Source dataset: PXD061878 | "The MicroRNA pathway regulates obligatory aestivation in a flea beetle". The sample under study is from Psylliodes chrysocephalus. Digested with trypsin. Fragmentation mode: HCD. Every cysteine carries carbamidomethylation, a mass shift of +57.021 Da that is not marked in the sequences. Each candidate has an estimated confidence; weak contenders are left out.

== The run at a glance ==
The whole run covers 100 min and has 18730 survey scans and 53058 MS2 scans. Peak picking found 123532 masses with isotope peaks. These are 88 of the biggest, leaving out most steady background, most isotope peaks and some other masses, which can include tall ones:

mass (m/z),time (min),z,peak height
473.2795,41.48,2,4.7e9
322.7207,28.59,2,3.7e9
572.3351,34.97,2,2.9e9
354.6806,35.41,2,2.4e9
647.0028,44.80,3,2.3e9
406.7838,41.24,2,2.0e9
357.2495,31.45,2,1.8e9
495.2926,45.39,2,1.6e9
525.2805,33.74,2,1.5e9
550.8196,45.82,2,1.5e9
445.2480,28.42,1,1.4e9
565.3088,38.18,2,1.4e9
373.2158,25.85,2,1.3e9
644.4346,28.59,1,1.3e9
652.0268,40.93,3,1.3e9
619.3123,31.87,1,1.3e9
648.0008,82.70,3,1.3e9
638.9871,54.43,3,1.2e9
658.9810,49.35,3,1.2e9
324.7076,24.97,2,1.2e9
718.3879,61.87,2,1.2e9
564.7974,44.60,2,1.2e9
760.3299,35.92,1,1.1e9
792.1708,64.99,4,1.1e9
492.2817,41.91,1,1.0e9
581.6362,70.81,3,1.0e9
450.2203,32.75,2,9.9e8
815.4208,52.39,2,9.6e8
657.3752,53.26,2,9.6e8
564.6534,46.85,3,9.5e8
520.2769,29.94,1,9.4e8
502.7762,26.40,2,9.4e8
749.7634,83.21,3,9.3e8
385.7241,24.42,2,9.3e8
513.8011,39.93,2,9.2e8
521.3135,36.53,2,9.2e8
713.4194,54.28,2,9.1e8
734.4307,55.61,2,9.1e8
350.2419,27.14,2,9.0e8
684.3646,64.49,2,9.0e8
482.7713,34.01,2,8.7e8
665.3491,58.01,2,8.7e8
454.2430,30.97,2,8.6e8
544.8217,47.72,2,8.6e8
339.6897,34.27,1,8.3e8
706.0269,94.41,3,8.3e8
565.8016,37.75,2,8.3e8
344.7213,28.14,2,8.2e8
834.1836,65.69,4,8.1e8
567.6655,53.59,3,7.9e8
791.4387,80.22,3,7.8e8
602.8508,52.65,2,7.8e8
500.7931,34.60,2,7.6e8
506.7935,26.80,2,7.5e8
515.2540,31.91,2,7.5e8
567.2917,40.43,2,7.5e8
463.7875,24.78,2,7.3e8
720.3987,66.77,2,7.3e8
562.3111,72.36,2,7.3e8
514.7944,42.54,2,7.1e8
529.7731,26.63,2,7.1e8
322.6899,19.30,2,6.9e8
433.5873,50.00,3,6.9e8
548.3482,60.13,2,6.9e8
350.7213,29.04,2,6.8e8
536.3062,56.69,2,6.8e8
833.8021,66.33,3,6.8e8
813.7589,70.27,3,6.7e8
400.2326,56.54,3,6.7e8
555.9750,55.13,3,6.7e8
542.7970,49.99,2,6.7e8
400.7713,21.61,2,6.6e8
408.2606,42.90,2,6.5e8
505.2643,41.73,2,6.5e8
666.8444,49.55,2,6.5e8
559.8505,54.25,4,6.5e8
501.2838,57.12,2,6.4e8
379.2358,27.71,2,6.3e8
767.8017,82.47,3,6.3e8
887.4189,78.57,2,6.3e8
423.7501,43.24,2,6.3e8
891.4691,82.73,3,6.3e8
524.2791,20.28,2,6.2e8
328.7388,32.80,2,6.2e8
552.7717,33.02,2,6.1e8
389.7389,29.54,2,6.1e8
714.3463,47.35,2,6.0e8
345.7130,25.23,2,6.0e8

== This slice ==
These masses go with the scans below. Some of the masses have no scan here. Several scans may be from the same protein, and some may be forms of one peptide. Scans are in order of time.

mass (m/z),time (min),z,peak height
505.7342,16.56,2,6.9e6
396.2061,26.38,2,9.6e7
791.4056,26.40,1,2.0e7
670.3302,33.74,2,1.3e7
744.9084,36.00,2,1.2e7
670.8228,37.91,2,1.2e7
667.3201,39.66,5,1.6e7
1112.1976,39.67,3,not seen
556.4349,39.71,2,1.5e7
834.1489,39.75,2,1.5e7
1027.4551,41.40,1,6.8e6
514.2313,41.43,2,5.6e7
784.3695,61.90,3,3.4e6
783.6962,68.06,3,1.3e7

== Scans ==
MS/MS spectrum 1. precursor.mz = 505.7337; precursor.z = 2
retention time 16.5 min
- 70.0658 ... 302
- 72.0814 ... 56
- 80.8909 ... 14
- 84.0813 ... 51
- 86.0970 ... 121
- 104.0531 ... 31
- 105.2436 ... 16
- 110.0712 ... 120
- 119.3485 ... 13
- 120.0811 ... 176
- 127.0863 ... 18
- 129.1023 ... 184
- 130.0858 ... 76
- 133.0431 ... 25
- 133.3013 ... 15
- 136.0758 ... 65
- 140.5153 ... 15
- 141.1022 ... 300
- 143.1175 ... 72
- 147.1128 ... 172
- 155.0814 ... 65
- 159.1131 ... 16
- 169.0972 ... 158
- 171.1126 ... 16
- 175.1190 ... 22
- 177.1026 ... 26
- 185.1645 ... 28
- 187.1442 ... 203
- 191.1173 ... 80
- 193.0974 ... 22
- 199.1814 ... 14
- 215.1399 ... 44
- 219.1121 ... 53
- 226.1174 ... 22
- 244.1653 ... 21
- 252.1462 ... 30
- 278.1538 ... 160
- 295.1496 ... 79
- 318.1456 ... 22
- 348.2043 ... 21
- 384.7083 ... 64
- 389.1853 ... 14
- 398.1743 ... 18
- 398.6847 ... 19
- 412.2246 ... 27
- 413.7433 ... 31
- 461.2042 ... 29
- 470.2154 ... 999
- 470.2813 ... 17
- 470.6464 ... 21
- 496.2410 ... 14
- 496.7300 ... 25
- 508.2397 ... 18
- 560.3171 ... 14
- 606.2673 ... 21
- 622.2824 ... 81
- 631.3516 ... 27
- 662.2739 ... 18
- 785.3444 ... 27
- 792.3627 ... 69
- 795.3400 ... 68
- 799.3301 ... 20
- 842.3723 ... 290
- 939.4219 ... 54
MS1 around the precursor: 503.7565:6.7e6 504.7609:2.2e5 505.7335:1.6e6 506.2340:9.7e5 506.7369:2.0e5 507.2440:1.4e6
Ion assignments: 147.1128 (y1 +K); 278.1538 (y2 +M); 508.2397 (y4 +TE); 622.2824 (y5 +N); 785.3444 (y6 +Y); 842.3723 (y7 +G); 939.4219 (y8 +P); 470.2154 (y8^2+); 169.0972 (b2 +AP); 226.1174 (b3 +G); 389.1853 (b4 +Y); 129.1023 (y1-H2O); 130.0858 (y1-NH3); 461.2042 (y8-H2O^2+); 141.1022 (a2); 496.7300 (p-H2O^2+); 127.0863 (int(PG-CO)); 155.0814 (int(PG)); 318.1456 (int(PGY)); 662.2739 (int(PGYNTE)); 70.0658 (P immonium); 84.0813 (K-NH3 immonium); 104.0531 (M immonium); 136.0758 (Y immonium)
Candidates: {"APGYNTEMK": "near certain, 99%"}

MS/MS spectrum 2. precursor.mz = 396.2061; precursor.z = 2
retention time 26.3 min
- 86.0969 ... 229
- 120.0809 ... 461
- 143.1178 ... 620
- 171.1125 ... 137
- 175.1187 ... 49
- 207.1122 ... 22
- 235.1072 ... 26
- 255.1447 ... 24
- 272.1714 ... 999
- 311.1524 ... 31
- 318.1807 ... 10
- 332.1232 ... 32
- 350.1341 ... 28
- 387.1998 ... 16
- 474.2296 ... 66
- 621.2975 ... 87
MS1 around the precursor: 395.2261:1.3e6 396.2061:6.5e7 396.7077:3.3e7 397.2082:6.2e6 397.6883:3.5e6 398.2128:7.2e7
Ion assignments: 175.1187 (y1 +R); 272.1714 (y2 +P); 387.1998 (y3 +D); 474.2296 (y4 +S); 621.2975 (y5 +F); 311.1524 (y5^2+); 171.1125 (b2 +GL); 318.1807 (b3 +F); 255.1447 (y2-NH3); 143.1178 (a2); 207.1122 (int(FS-CO)); 235.1072 (int(FS)); 332.1232 (int(FSD-H2O)); 350.1341 (int(FSD)); 86.0969 (L/I immonium); 120.0809 (F immonium)
Candidates: {"GLFSDPR": "near certain, 99%"}

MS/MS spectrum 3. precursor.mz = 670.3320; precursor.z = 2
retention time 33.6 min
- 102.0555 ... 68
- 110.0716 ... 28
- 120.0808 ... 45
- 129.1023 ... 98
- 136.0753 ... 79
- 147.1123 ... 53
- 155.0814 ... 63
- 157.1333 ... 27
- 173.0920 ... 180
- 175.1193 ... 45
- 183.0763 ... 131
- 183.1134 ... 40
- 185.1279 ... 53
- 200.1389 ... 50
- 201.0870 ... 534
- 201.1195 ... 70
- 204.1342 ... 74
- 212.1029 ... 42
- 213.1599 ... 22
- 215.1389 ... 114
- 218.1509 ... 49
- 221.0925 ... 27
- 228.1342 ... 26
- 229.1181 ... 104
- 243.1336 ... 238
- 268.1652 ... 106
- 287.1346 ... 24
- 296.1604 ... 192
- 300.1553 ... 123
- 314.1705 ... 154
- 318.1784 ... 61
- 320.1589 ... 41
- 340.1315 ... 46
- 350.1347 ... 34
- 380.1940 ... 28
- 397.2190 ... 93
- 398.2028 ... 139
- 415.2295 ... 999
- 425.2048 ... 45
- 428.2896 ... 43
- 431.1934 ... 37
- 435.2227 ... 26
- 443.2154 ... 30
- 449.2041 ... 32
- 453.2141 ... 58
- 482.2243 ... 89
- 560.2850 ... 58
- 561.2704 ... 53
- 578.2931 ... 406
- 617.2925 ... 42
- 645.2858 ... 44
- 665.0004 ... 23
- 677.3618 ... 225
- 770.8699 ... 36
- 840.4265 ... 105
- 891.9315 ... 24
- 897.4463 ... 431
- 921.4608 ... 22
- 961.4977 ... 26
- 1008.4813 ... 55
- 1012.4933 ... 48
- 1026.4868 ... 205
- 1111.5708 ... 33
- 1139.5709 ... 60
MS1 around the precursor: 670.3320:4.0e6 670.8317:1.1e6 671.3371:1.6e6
Ion assignments: 147.1123 (y1 +K); 204.1342 (y2 +G); 318.1784 (y3 +N); 415.2295 (y4 +P); 578.2931 (y5 +Y); 677.3618 (y6 +V); 840.4265 (y7 +Y); 897.4463 (y8 +G); 1026.4868 (y9 +E); 1139.5709 (y10 +L); 201.0870 (b2 +EA); 314.1705 (b3 +L); 443.2154 (b4 +E); 129.1023 (y1-H2O); 397.2190 (y4-H2O); 398.2028 (y4-NH3); 561.2704 (y5-NH3); 1008.4813 (y9-H2O); 183.0763 (b2-H2O); 296.1604 (b3-H2O); 425.2048 (b4-H2O); 482.2243 (b5-H2O); 645.2858 (b6-H2O); 102.0555 (a1); 173.0920 (a2); 157.1333 (int(AL-CO)); 185.1279 (int(AL)); 212.1029 (int(PN)); 215.1389 (int(LE-CO)); 221.0925 (int(GY)); 243.1336 (int(LE)); 300.1553 (int(LEG)); 320.1589 (int(GYV)); 350.1347 (int(EGY)); 449.2041 (int(EGYV)); 136.0753 (Y immonium)
Candidates: {"EALEGYVYPNGK": "near certain, 99%"}

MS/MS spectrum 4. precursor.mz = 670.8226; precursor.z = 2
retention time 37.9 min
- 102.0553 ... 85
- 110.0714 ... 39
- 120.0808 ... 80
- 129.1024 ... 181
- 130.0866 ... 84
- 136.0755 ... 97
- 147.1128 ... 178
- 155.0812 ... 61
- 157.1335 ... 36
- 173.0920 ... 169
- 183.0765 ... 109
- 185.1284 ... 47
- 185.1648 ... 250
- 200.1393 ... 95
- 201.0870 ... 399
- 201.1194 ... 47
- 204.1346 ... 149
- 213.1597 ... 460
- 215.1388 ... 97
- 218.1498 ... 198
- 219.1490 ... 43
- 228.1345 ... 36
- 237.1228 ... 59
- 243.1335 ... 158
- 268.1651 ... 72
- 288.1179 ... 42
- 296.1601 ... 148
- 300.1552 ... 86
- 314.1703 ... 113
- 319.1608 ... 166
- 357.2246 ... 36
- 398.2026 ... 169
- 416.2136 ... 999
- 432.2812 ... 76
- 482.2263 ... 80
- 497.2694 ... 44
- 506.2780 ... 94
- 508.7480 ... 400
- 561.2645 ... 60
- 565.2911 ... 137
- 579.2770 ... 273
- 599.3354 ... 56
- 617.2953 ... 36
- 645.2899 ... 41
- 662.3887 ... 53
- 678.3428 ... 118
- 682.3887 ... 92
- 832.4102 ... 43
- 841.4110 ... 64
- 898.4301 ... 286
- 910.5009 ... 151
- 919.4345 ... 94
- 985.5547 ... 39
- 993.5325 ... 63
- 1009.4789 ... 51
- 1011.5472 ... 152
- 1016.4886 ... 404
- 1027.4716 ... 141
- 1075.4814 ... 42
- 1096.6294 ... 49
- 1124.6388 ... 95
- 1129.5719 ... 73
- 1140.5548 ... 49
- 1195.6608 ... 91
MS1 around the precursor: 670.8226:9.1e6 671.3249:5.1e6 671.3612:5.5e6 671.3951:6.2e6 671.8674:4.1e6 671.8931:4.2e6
Against scan 3, this peptide measures about 0.98 Da heavier. The peaks in common include scan 3's b2, b3, y1 and y2. Shifted by that mass: scan 3's y3 to 319.1608, y4 to 416.2136, y5 to 579.2770, y6 to 678.3428, y7 to 841.4110.
Ion assignments: 147.1128 (y1 +K); 204.1346 (y2 +G); 319.1608 (y3 +N[Deamidated]); 416.2136 (y4 +P); 579.2770 (y5 +Y); 678.3428 (y6 +V); 841.4110 (y7 +Y); 898.4301 (y8 +G); 1027.4716 (y9 +E); 1140.5548 (y10 +L); 201.0870 (b2 +EA); 314.1703 (b3 +L); 129.1024 (y1-H2O); 130.0866 (y1-NH3); 398.2026 (y4-H2O); 183.0765 (b2-H2O); 296.1601 (b3-H2O); 482.2263 (b5-H2O); 645.2899 (b6-H2O); 102.0553 (a1); 173.0920 (a2); 157.1335 (int(AL-CO)); 185.1284 (int(AL)); 215.1388 (int(LE-CO)); 243.1335 (int(LE)); 300.1552 (int(LEG)); 136.0755 (Y immonium)
Candidates: {"EALEGYVYPN[Deamidated]GK": "near certain, 99%"}

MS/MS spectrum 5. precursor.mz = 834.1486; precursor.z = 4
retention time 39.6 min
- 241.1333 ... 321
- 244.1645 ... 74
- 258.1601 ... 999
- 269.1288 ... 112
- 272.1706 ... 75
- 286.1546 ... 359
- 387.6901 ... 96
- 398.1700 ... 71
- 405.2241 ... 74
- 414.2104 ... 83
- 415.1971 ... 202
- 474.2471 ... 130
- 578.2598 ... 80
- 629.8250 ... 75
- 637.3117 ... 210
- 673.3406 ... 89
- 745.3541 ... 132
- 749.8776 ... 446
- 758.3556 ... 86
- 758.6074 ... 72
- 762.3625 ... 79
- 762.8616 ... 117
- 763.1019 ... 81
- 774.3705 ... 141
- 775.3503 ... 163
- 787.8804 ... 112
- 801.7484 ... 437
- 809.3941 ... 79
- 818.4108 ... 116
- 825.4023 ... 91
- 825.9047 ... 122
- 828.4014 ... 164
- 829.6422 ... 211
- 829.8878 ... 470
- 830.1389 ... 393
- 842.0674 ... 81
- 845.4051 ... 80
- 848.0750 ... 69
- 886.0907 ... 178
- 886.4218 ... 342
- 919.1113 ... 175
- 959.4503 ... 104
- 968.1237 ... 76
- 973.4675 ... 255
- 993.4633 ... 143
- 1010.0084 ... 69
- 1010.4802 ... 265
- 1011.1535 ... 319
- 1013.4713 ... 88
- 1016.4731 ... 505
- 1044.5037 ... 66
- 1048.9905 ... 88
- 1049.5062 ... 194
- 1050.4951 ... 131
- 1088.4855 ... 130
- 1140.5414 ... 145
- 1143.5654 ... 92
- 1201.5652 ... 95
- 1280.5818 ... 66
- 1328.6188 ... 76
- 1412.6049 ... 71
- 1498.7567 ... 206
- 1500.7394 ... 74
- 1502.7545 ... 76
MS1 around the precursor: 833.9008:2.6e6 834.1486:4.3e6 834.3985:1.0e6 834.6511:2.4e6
Ion assignments: 272.1706 (y2 +PR); 474.2471 (y4 +MA); 637.3117 (y5 +Y); 774.3705 (y6 +H); 387.6901 (y6^2+); 845.4051 (y7 +A); 959.4503 (y8 +N); 1088.4855 (y9 +E); 1201.5652 (y10 +I); 1498.7567 (y13 +PTV); 749.8776 (y13^2+); 818.4108 (y14^2+ +H); 1010.0084 (y17^2+ +HFV); 762.3625 (y19^3+ +HE); 1328.6188 (y22^2+ +DQQ); 886.0907 (y22^3+); 919.1113 (y23^3+ +V); 973.4675 (y24^3+ +Y); 1016.4731 (y25^3+ +E); 1049.5062 (y26^3+ +V); 286.1546 (b2 +WV); 415.1971 (b3 +E); 578.2598 (b4 +Y); 809.3941 (y14-H2O^2+); 258.1601 (a2); 829.6422 (p-NH3^4+); 829.8878 (p-NH3^4+ 13C); 830.1389 (p-NH3^4+ 13C2); 886.4218 (y22^3+ 13C)
Candidates: {"WVEYVDQQHEHFVHPTVIENAHYMAPR as its M+1 isotope": "near certain, 98%"}

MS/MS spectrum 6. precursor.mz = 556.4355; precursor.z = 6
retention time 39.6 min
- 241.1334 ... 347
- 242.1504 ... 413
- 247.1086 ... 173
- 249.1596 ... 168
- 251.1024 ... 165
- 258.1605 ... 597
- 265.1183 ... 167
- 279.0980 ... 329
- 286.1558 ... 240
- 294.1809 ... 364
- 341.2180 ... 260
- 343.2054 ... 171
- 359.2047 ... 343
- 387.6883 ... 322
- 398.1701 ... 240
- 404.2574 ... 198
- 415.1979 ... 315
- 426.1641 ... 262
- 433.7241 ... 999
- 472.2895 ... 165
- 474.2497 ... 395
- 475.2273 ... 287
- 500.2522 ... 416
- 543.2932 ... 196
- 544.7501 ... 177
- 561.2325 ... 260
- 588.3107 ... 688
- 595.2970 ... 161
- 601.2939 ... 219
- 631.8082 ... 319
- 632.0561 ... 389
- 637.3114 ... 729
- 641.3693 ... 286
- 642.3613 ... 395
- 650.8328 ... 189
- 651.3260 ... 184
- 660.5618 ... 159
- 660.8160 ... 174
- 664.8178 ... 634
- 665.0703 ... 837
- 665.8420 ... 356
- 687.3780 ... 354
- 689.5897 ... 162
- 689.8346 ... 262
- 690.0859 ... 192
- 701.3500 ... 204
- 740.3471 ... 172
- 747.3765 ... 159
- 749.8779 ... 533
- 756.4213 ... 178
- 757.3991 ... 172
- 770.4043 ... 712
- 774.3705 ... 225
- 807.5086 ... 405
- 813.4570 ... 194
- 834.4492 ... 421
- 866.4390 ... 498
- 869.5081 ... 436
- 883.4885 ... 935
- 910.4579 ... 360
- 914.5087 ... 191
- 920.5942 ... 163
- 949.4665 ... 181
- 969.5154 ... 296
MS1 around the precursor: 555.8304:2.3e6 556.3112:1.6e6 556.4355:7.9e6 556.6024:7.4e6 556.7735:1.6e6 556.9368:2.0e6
Ion assignments: 343.2054 (y3 +APR); 474.2497 (y4 +M); 637.3114 (y5 +Y); 774.3705 (y6 +H); 387.6883 (y6^2+); 544.7501 (y9^2+ +ENA); 601.2939 (y10^2+ +I); 650.8328 (y11^2+ +V); 701.3500 (y12^2+ +T); 749.8779 (y13^2+ +P); 500.2522 (y13^3+); 286.1558 (b2 +WV); 415.1979 (b3 +E); 258.1605 (a2)
Candidates: {"WVEYVDQQHEHFVHPTVIENAHYMAPR as its M+1 isotope": "very likely, 90%"}

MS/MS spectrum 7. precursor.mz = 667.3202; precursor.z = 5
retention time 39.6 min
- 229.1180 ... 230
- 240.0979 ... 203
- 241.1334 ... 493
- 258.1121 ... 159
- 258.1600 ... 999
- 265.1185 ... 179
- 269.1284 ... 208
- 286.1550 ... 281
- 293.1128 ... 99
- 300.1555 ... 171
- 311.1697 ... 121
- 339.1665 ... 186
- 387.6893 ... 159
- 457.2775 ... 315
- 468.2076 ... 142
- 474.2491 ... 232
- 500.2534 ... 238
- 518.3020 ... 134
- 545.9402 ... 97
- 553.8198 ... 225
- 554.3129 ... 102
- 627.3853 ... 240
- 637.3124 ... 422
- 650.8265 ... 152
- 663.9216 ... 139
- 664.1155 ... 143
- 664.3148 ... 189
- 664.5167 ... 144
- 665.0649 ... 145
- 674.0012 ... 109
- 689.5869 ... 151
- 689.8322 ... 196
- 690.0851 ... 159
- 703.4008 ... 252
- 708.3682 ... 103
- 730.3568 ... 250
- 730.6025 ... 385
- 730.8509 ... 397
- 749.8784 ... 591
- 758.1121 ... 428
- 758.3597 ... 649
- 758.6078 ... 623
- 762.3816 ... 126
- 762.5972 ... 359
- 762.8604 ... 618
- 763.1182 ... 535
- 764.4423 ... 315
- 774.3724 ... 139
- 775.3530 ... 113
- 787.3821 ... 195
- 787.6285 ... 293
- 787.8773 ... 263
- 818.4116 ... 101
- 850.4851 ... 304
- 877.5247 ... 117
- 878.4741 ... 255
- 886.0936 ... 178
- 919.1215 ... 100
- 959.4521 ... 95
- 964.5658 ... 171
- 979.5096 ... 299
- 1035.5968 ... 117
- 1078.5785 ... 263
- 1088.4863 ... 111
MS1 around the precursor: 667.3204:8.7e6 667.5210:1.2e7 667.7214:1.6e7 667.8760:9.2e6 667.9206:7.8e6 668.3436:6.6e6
Ion assignments: 474.2491 (y4); 637.3124 (y5 +Y); 774.3724 (y6 +H); 387.6893 (y6^2+); 959.4521 (y8 +NA); 1088.4863 (y9 +E); 650.8265 (y11^2+ +VI); 749.8784 (y13^2+ +PT); 500.2534 (y13^3+); 818.4116 (y14^2+ +H); 545.9402 (y14^3+); 886.0936 (y22^3+); 286.1550 (b2 +WV); 229.1180 (y4-NH3^2+); 258.1600 (a2)
Candidates: {"WVEYVDQQHEHFVHPTVIENAHYMAPR": "very likely, 90%"}
Apparently also in the isolation window: DLAASIHGLPNVK (2+, m/z 667.87): 300.1555 (b3); 457.2775 (y4); 627.3853 (y6); 708.3682 (b7); 764.4423 (y7); 877.5247 (y8); 878.4741 (b9); 1035.5968 (y10)

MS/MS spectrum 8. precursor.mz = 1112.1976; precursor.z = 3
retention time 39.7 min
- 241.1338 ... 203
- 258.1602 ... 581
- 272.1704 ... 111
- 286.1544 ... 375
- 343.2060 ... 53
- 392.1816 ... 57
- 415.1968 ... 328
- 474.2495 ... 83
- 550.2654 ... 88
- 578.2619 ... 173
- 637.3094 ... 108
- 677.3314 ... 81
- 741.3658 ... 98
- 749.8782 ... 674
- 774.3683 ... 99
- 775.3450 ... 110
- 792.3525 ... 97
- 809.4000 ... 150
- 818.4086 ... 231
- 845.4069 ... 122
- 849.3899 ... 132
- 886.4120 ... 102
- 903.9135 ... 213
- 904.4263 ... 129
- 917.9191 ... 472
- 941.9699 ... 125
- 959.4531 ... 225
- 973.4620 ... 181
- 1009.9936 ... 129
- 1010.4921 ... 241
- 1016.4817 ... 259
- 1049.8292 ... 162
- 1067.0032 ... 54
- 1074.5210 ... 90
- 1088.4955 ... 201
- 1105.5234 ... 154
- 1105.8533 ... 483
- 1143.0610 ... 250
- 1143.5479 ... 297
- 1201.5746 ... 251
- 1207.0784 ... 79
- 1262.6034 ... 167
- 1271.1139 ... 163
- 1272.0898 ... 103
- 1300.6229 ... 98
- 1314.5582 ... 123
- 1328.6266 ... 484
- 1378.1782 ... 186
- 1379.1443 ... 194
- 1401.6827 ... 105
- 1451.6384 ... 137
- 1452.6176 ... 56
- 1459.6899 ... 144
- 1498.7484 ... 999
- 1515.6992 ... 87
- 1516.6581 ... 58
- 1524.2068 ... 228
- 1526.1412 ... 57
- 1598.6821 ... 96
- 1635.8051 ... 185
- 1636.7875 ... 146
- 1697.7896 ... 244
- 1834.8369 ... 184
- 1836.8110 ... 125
Ion assignments: 272.1704 (y2 +PR); 343.2060 (y3 +A); 474.2495 (y4 +M); 637.3094 (y5 +Y); 774.3683 (y6 +H); 845.4069 (y7 +A); 959.4531 (y8 +N); 1088.4955 (y9 +E); 1201.5746 (y10 +I); 1300.6229 (y11 +V); 1401.6827 (y12 +T); 1498.7484 (y13 +P); 749.8782 (y13^2+); 1635.8051 (y14 +H); 818.4086 (y14^2+); 1009.9936 (y17^2+ +HFV); 1074.5210 (y18^2+ +E); 1143.0610 (y19^2+ +H); 1207.0784 (y20^2+ +Q); 1271.1139 (y21^2+ +Q); 1328.6266 (y22^2+ +D); 1378.1782 (y23^2+ +V); 1459.6899 (y24^2+ +Y); 973.4620 (y24^3+); 1524.2068 (y25^2+ +E); 1016.4817 (y25^3+); 286.1544 (b2 +WV); 415.1968 (b3 +E); 578.2619 (b4 +Y); 677.3314 (b5 +V); 792.3525 (b6 +D); 1314.5582 (b10); 1451.6384 (b11 +H); 1598.6821 (b12 +F); 1697.7896 (b13 +V); 849.3899 (b13^2+); 1834.8369 (b14 +H); 917.9191 (b14^2+); 741.3658 (y13-NH3^2+); 809.4000 (y14-H2O^2+); 1262.6034 (y21-NH3^2+); 1515.6992 (y25-NH3^2+); 258.1602 (a2); 550.2654 (a4); 1105.5234 (p-H2O^3+); 1105.8533 (p-NH3^3+); 392.1816 (int(VEY)); 1010.4921 (y17^2+ 13C)
Candidates: {"WVEYVDQQHEHFVHPTVIENAHYMAPR as its M+2 isotope": "near certain, 99%"}

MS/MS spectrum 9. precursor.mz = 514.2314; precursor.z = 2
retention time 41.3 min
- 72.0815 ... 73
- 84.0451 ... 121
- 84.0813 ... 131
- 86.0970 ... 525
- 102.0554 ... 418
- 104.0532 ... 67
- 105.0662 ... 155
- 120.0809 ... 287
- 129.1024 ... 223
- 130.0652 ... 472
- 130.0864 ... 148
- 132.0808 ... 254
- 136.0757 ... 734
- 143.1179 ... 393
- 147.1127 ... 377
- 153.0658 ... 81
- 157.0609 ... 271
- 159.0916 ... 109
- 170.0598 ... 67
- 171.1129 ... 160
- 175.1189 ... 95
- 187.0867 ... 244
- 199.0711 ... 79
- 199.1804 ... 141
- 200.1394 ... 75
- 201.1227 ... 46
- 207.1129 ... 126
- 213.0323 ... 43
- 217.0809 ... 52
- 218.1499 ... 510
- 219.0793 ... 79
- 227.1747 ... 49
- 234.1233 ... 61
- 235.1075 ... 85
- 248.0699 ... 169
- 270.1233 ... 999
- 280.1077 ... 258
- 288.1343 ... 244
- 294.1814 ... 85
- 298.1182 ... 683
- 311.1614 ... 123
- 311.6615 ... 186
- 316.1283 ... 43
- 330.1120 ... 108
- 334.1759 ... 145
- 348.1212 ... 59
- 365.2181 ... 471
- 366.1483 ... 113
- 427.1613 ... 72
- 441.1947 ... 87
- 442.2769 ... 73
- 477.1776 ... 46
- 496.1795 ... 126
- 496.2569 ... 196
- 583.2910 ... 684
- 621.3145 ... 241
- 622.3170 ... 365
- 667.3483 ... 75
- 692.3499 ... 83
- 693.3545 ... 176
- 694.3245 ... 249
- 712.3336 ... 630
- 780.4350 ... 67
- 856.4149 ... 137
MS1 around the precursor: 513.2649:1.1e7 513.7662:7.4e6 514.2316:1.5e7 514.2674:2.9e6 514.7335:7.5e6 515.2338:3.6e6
Ion assignments: 147.1127 (y1 +K); 218.1499 (y2 +A); 365.2181 (y3 +F); 496.2569 (y4 +M); 583.2910 (y5 +S); 712.3336 (y6 +E); 316.1283 (b2 +EW); 129.1024 (y1-H2O); 130.0864 (y1-NH3); 200.1394 (y2-H2O); 201.1227 (y2-NH3); 694.3245 (y6-H2O); 441.1947 (y7-NH3^2+); 298.1182 (b2-H2O); 427.1613 (b3-H2O); 102.0554 (a1); 288.1343 (a2); 330.1120 (int(ESM-H2O)); 348.1212 (int(ESM)); 366.1483 (int(SMF)); 84.0451 (E-H2O immonium); 84.0813 (K-NH3 immonium); 104.0532 (M immonium); 120.0809 (F immonium); 159.0916 (W immonium)
Candidates: {"EWESMFAK": "near certain, 99%"}

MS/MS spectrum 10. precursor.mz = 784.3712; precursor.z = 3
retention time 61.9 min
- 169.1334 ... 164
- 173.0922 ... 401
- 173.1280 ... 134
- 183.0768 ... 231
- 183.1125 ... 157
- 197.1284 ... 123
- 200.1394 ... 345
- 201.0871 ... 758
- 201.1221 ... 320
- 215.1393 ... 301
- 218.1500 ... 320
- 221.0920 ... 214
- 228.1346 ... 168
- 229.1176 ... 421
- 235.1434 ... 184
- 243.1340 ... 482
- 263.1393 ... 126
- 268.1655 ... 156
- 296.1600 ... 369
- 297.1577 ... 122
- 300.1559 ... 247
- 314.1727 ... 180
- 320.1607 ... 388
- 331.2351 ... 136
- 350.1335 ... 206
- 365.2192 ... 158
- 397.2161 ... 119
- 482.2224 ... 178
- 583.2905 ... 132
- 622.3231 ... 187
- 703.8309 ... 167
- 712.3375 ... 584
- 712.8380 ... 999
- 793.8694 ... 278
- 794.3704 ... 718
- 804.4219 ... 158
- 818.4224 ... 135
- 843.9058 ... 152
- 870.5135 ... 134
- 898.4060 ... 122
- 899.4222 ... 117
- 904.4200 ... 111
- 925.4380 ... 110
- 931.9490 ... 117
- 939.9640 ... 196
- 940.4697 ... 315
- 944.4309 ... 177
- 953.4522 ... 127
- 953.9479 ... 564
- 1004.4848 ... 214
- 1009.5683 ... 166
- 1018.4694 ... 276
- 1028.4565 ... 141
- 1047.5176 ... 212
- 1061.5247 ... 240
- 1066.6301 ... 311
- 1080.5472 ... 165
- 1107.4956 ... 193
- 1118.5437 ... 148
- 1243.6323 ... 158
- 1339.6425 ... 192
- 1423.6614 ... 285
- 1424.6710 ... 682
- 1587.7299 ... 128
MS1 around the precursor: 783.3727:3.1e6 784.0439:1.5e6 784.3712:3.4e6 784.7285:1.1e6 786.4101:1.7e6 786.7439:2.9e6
Ion assignments: 218.1500 (y2 +AK); 365.2192 (y3 +F); 183.1125 (y3^2+); 583.2905 (y5 +SM); 712.3375 (y6 +E); 898.4060 (y7 +W); 1424.6710 (y12); 712.8380 (y12^2+); 1587.7299 (y13 +Y); 794.3704 (y13^2+); 843.9058 (y14^2+ +V); 953.9479 (y16^2+ +GY); 1018.4694 (y17^2+ +E); 201.0871 (b2 +EA); 314.1727 (b3 +L); 925.4380 (b8); 200.1394 (y2-H2O); 201.1221 (y2-NH3); 703.8309 (y12-H2O^2+); 183.0768 (b2-H2O); 296.1600 (b3-H2O); 482.2224 (b5-H2O); 1004.4848 (b9-H2O); 173.0922 (a2); 215.1393 (int(LE-CO)); 221.0920 (int(GY)); 243.1340 (int(LE)); 263.1393 (int(YV)); 300.1559 (int(LEG)); 320.1607 (int(GYV))
Candidates: {"EALEGYVYPN[Deamidated]GKEWESMFAK as its M+2 isotope": "very likely, 90%"}

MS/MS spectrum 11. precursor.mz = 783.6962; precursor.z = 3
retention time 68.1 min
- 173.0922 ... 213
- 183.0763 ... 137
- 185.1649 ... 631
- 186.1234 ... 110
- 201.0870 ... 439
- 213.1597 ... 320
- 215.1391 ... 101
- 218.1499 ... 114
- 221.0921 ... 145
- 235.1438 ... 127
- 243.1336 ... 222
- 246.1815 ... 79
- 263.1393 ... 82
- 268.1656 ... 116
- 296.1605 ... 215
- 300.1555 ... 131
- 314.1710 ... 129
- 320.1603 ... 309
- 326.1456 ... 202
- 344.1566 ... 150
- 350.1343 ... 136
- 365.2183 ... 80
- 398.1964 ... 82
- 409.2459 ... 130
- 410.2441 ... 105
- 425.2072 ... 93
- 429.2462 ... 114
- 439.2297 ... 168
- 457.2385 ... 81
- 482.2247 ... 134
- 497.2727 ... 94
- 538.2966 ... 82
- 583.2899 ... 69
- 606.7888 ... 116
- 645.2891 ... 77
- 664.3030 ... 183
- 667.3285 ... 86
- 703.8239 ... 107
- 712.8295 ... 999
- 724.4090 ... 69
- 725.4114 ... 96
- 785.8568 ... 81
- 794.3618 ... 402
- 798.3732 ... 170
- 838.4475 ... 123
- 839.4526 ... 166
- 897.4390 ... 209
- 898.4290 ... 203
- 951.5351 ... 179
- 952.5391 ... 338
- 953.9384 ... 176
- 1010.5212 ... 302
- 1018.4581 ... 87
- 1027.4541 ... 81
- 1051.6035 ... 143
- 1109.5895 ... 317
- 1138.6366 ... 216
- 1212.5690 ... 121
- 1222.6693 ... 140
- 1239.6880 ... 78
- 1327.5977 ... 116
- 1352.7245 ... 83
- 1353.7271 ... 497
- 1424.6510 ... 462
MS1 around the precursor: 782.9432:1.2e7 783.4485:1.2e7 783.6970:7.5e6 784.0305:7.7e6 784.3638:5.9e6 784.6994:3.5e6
Compared with scan 4, this peptide measures about 1008.44 Da heavier. The peaks in common include scan 4's b2 and b3. Moved by the same mass: scan 4's y2 to 1212.5690 (y10 here), y3 to 1327.5977 (y11 here), y4 to 1424.6510 (y12 here).
Ion assignments: 218.1499 (y2 +AK); 365.2183 (y3 +F); 583.2899 (y5 +SM); 1027.4541 (y8 +EWE); 1212.5690 (y10 +GK); 606.7888 (y10^2+); 1327.5977 (y11 +N[Deamidated]); 664.3030 (y11^2+); 1424.6510 (y12 +P); 712.8295 (y12^2+); 794.3618 (y13^2+ +Y); 953.9384 (y16^2+ +GYV); 1018.4581 (y17^2+ +E); 201.0870 (b2 +EA); 314.1710 (b3 +L); 703.8239 (y12-H2O^2+); 183.0763 (b2-H2O); 296.1605 (b3-H2O); 425.2072 (b4-H2O); 482.2247 (b5-H2O); 645.2891 (b6-H2O); 173.0922 (a2); 186.1234 (int(GK)); 215.1391 (int(LE-CO)); 221.0921 (int(GY)); 235.1438 (int(YV-CO)); 243.1336 (int(LE)); 263.1393 (int(YV)); 300.1555 (int(LEG)); 320.1603 (int(GYV)); 350.1343 (int(EGY))
Candidates: {"EALEGYVYPN[Deamidated]GKEWESMFAK": "near certain, 99%"}

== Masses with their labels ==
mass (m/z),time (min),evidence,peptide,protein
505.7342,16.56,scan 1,APGYNTEMK,Mitochondrial enolase superfamily member 1 (A0A9P0G2T3)
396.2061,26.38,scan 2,GLFSDPR,Mitochondrial enolase superfamily member 1 (A0A9P0G2T3)
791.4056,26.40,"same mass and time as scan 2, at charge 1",GLFSDPR,Mitochondrial enolase superfamily member 1 (A0A9P0G2T3)
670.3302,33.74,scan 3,EALEGYVYPNGK,Mitochondrial enolase superfamily member 1 (A0A9P0G2T3)
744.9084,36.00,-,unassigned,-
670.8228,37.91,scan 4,EALEGYVYPN[Deamidated]GK,Mitochondrial enolase superfamily member 1 (A0A9P0G2T3)
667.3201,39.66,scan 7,WVEYVDQQHEHFVHPTVIENAHYMAPR,Mitochondrial enolase superfamily member 1 (A0A9P0G2T3)
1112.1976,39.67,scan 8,WVEYVDQQHEHFVHPTVIENAHYMAPR as its M+2 isotope,Mitochondrial enolase superfamily member 1 (A0A9P0G2T3)
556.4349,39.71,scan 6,WVEYVDQQHEHFVHPTVIENAHYMAPR as its M+1 isotope,Mitochondrial enolase superfamily member 1 (A0A9P0G2T3)
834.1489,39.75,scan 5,WVEYVDQQHEHFVHPTVIENAHYMAPR as its M+1 isotope,Mitochondrial enolase superfamily member 1 (A0A9P0G2T3)
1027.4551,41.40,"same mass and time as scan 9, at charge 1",EWESMFAK,Mitochondrial enolase superfamily member 1 (A0A9P0G2T3)
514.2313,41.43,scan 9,EWESMFAK,Mitochondrial enolase superfamily member 1 (A0A9P0G2T3)
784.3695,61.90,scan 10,EALEGYVYPN[Deamidated]GKEWESMFAK as its M+2 isotope,Mitochondrial enolase superfamily member 1 (A0A9P0G2T3)
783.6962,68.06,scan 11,EALEGYVYPN[Deamidated]GKEWESMFAK,Mitochondrial enolase superfamily member 1 (A0A9P0G2T3)

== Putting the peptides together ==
- Scans 1, 2, 3, 4, 5, 6, 7, 8, 9, 10 and 11: 6 peptides of Mitochondrial enolase superfamily member 1 (PSYICH_LOCUS1405, A0A9P0G2T3). These scans cover residues 484-519 and 521-547 of its 551 residues.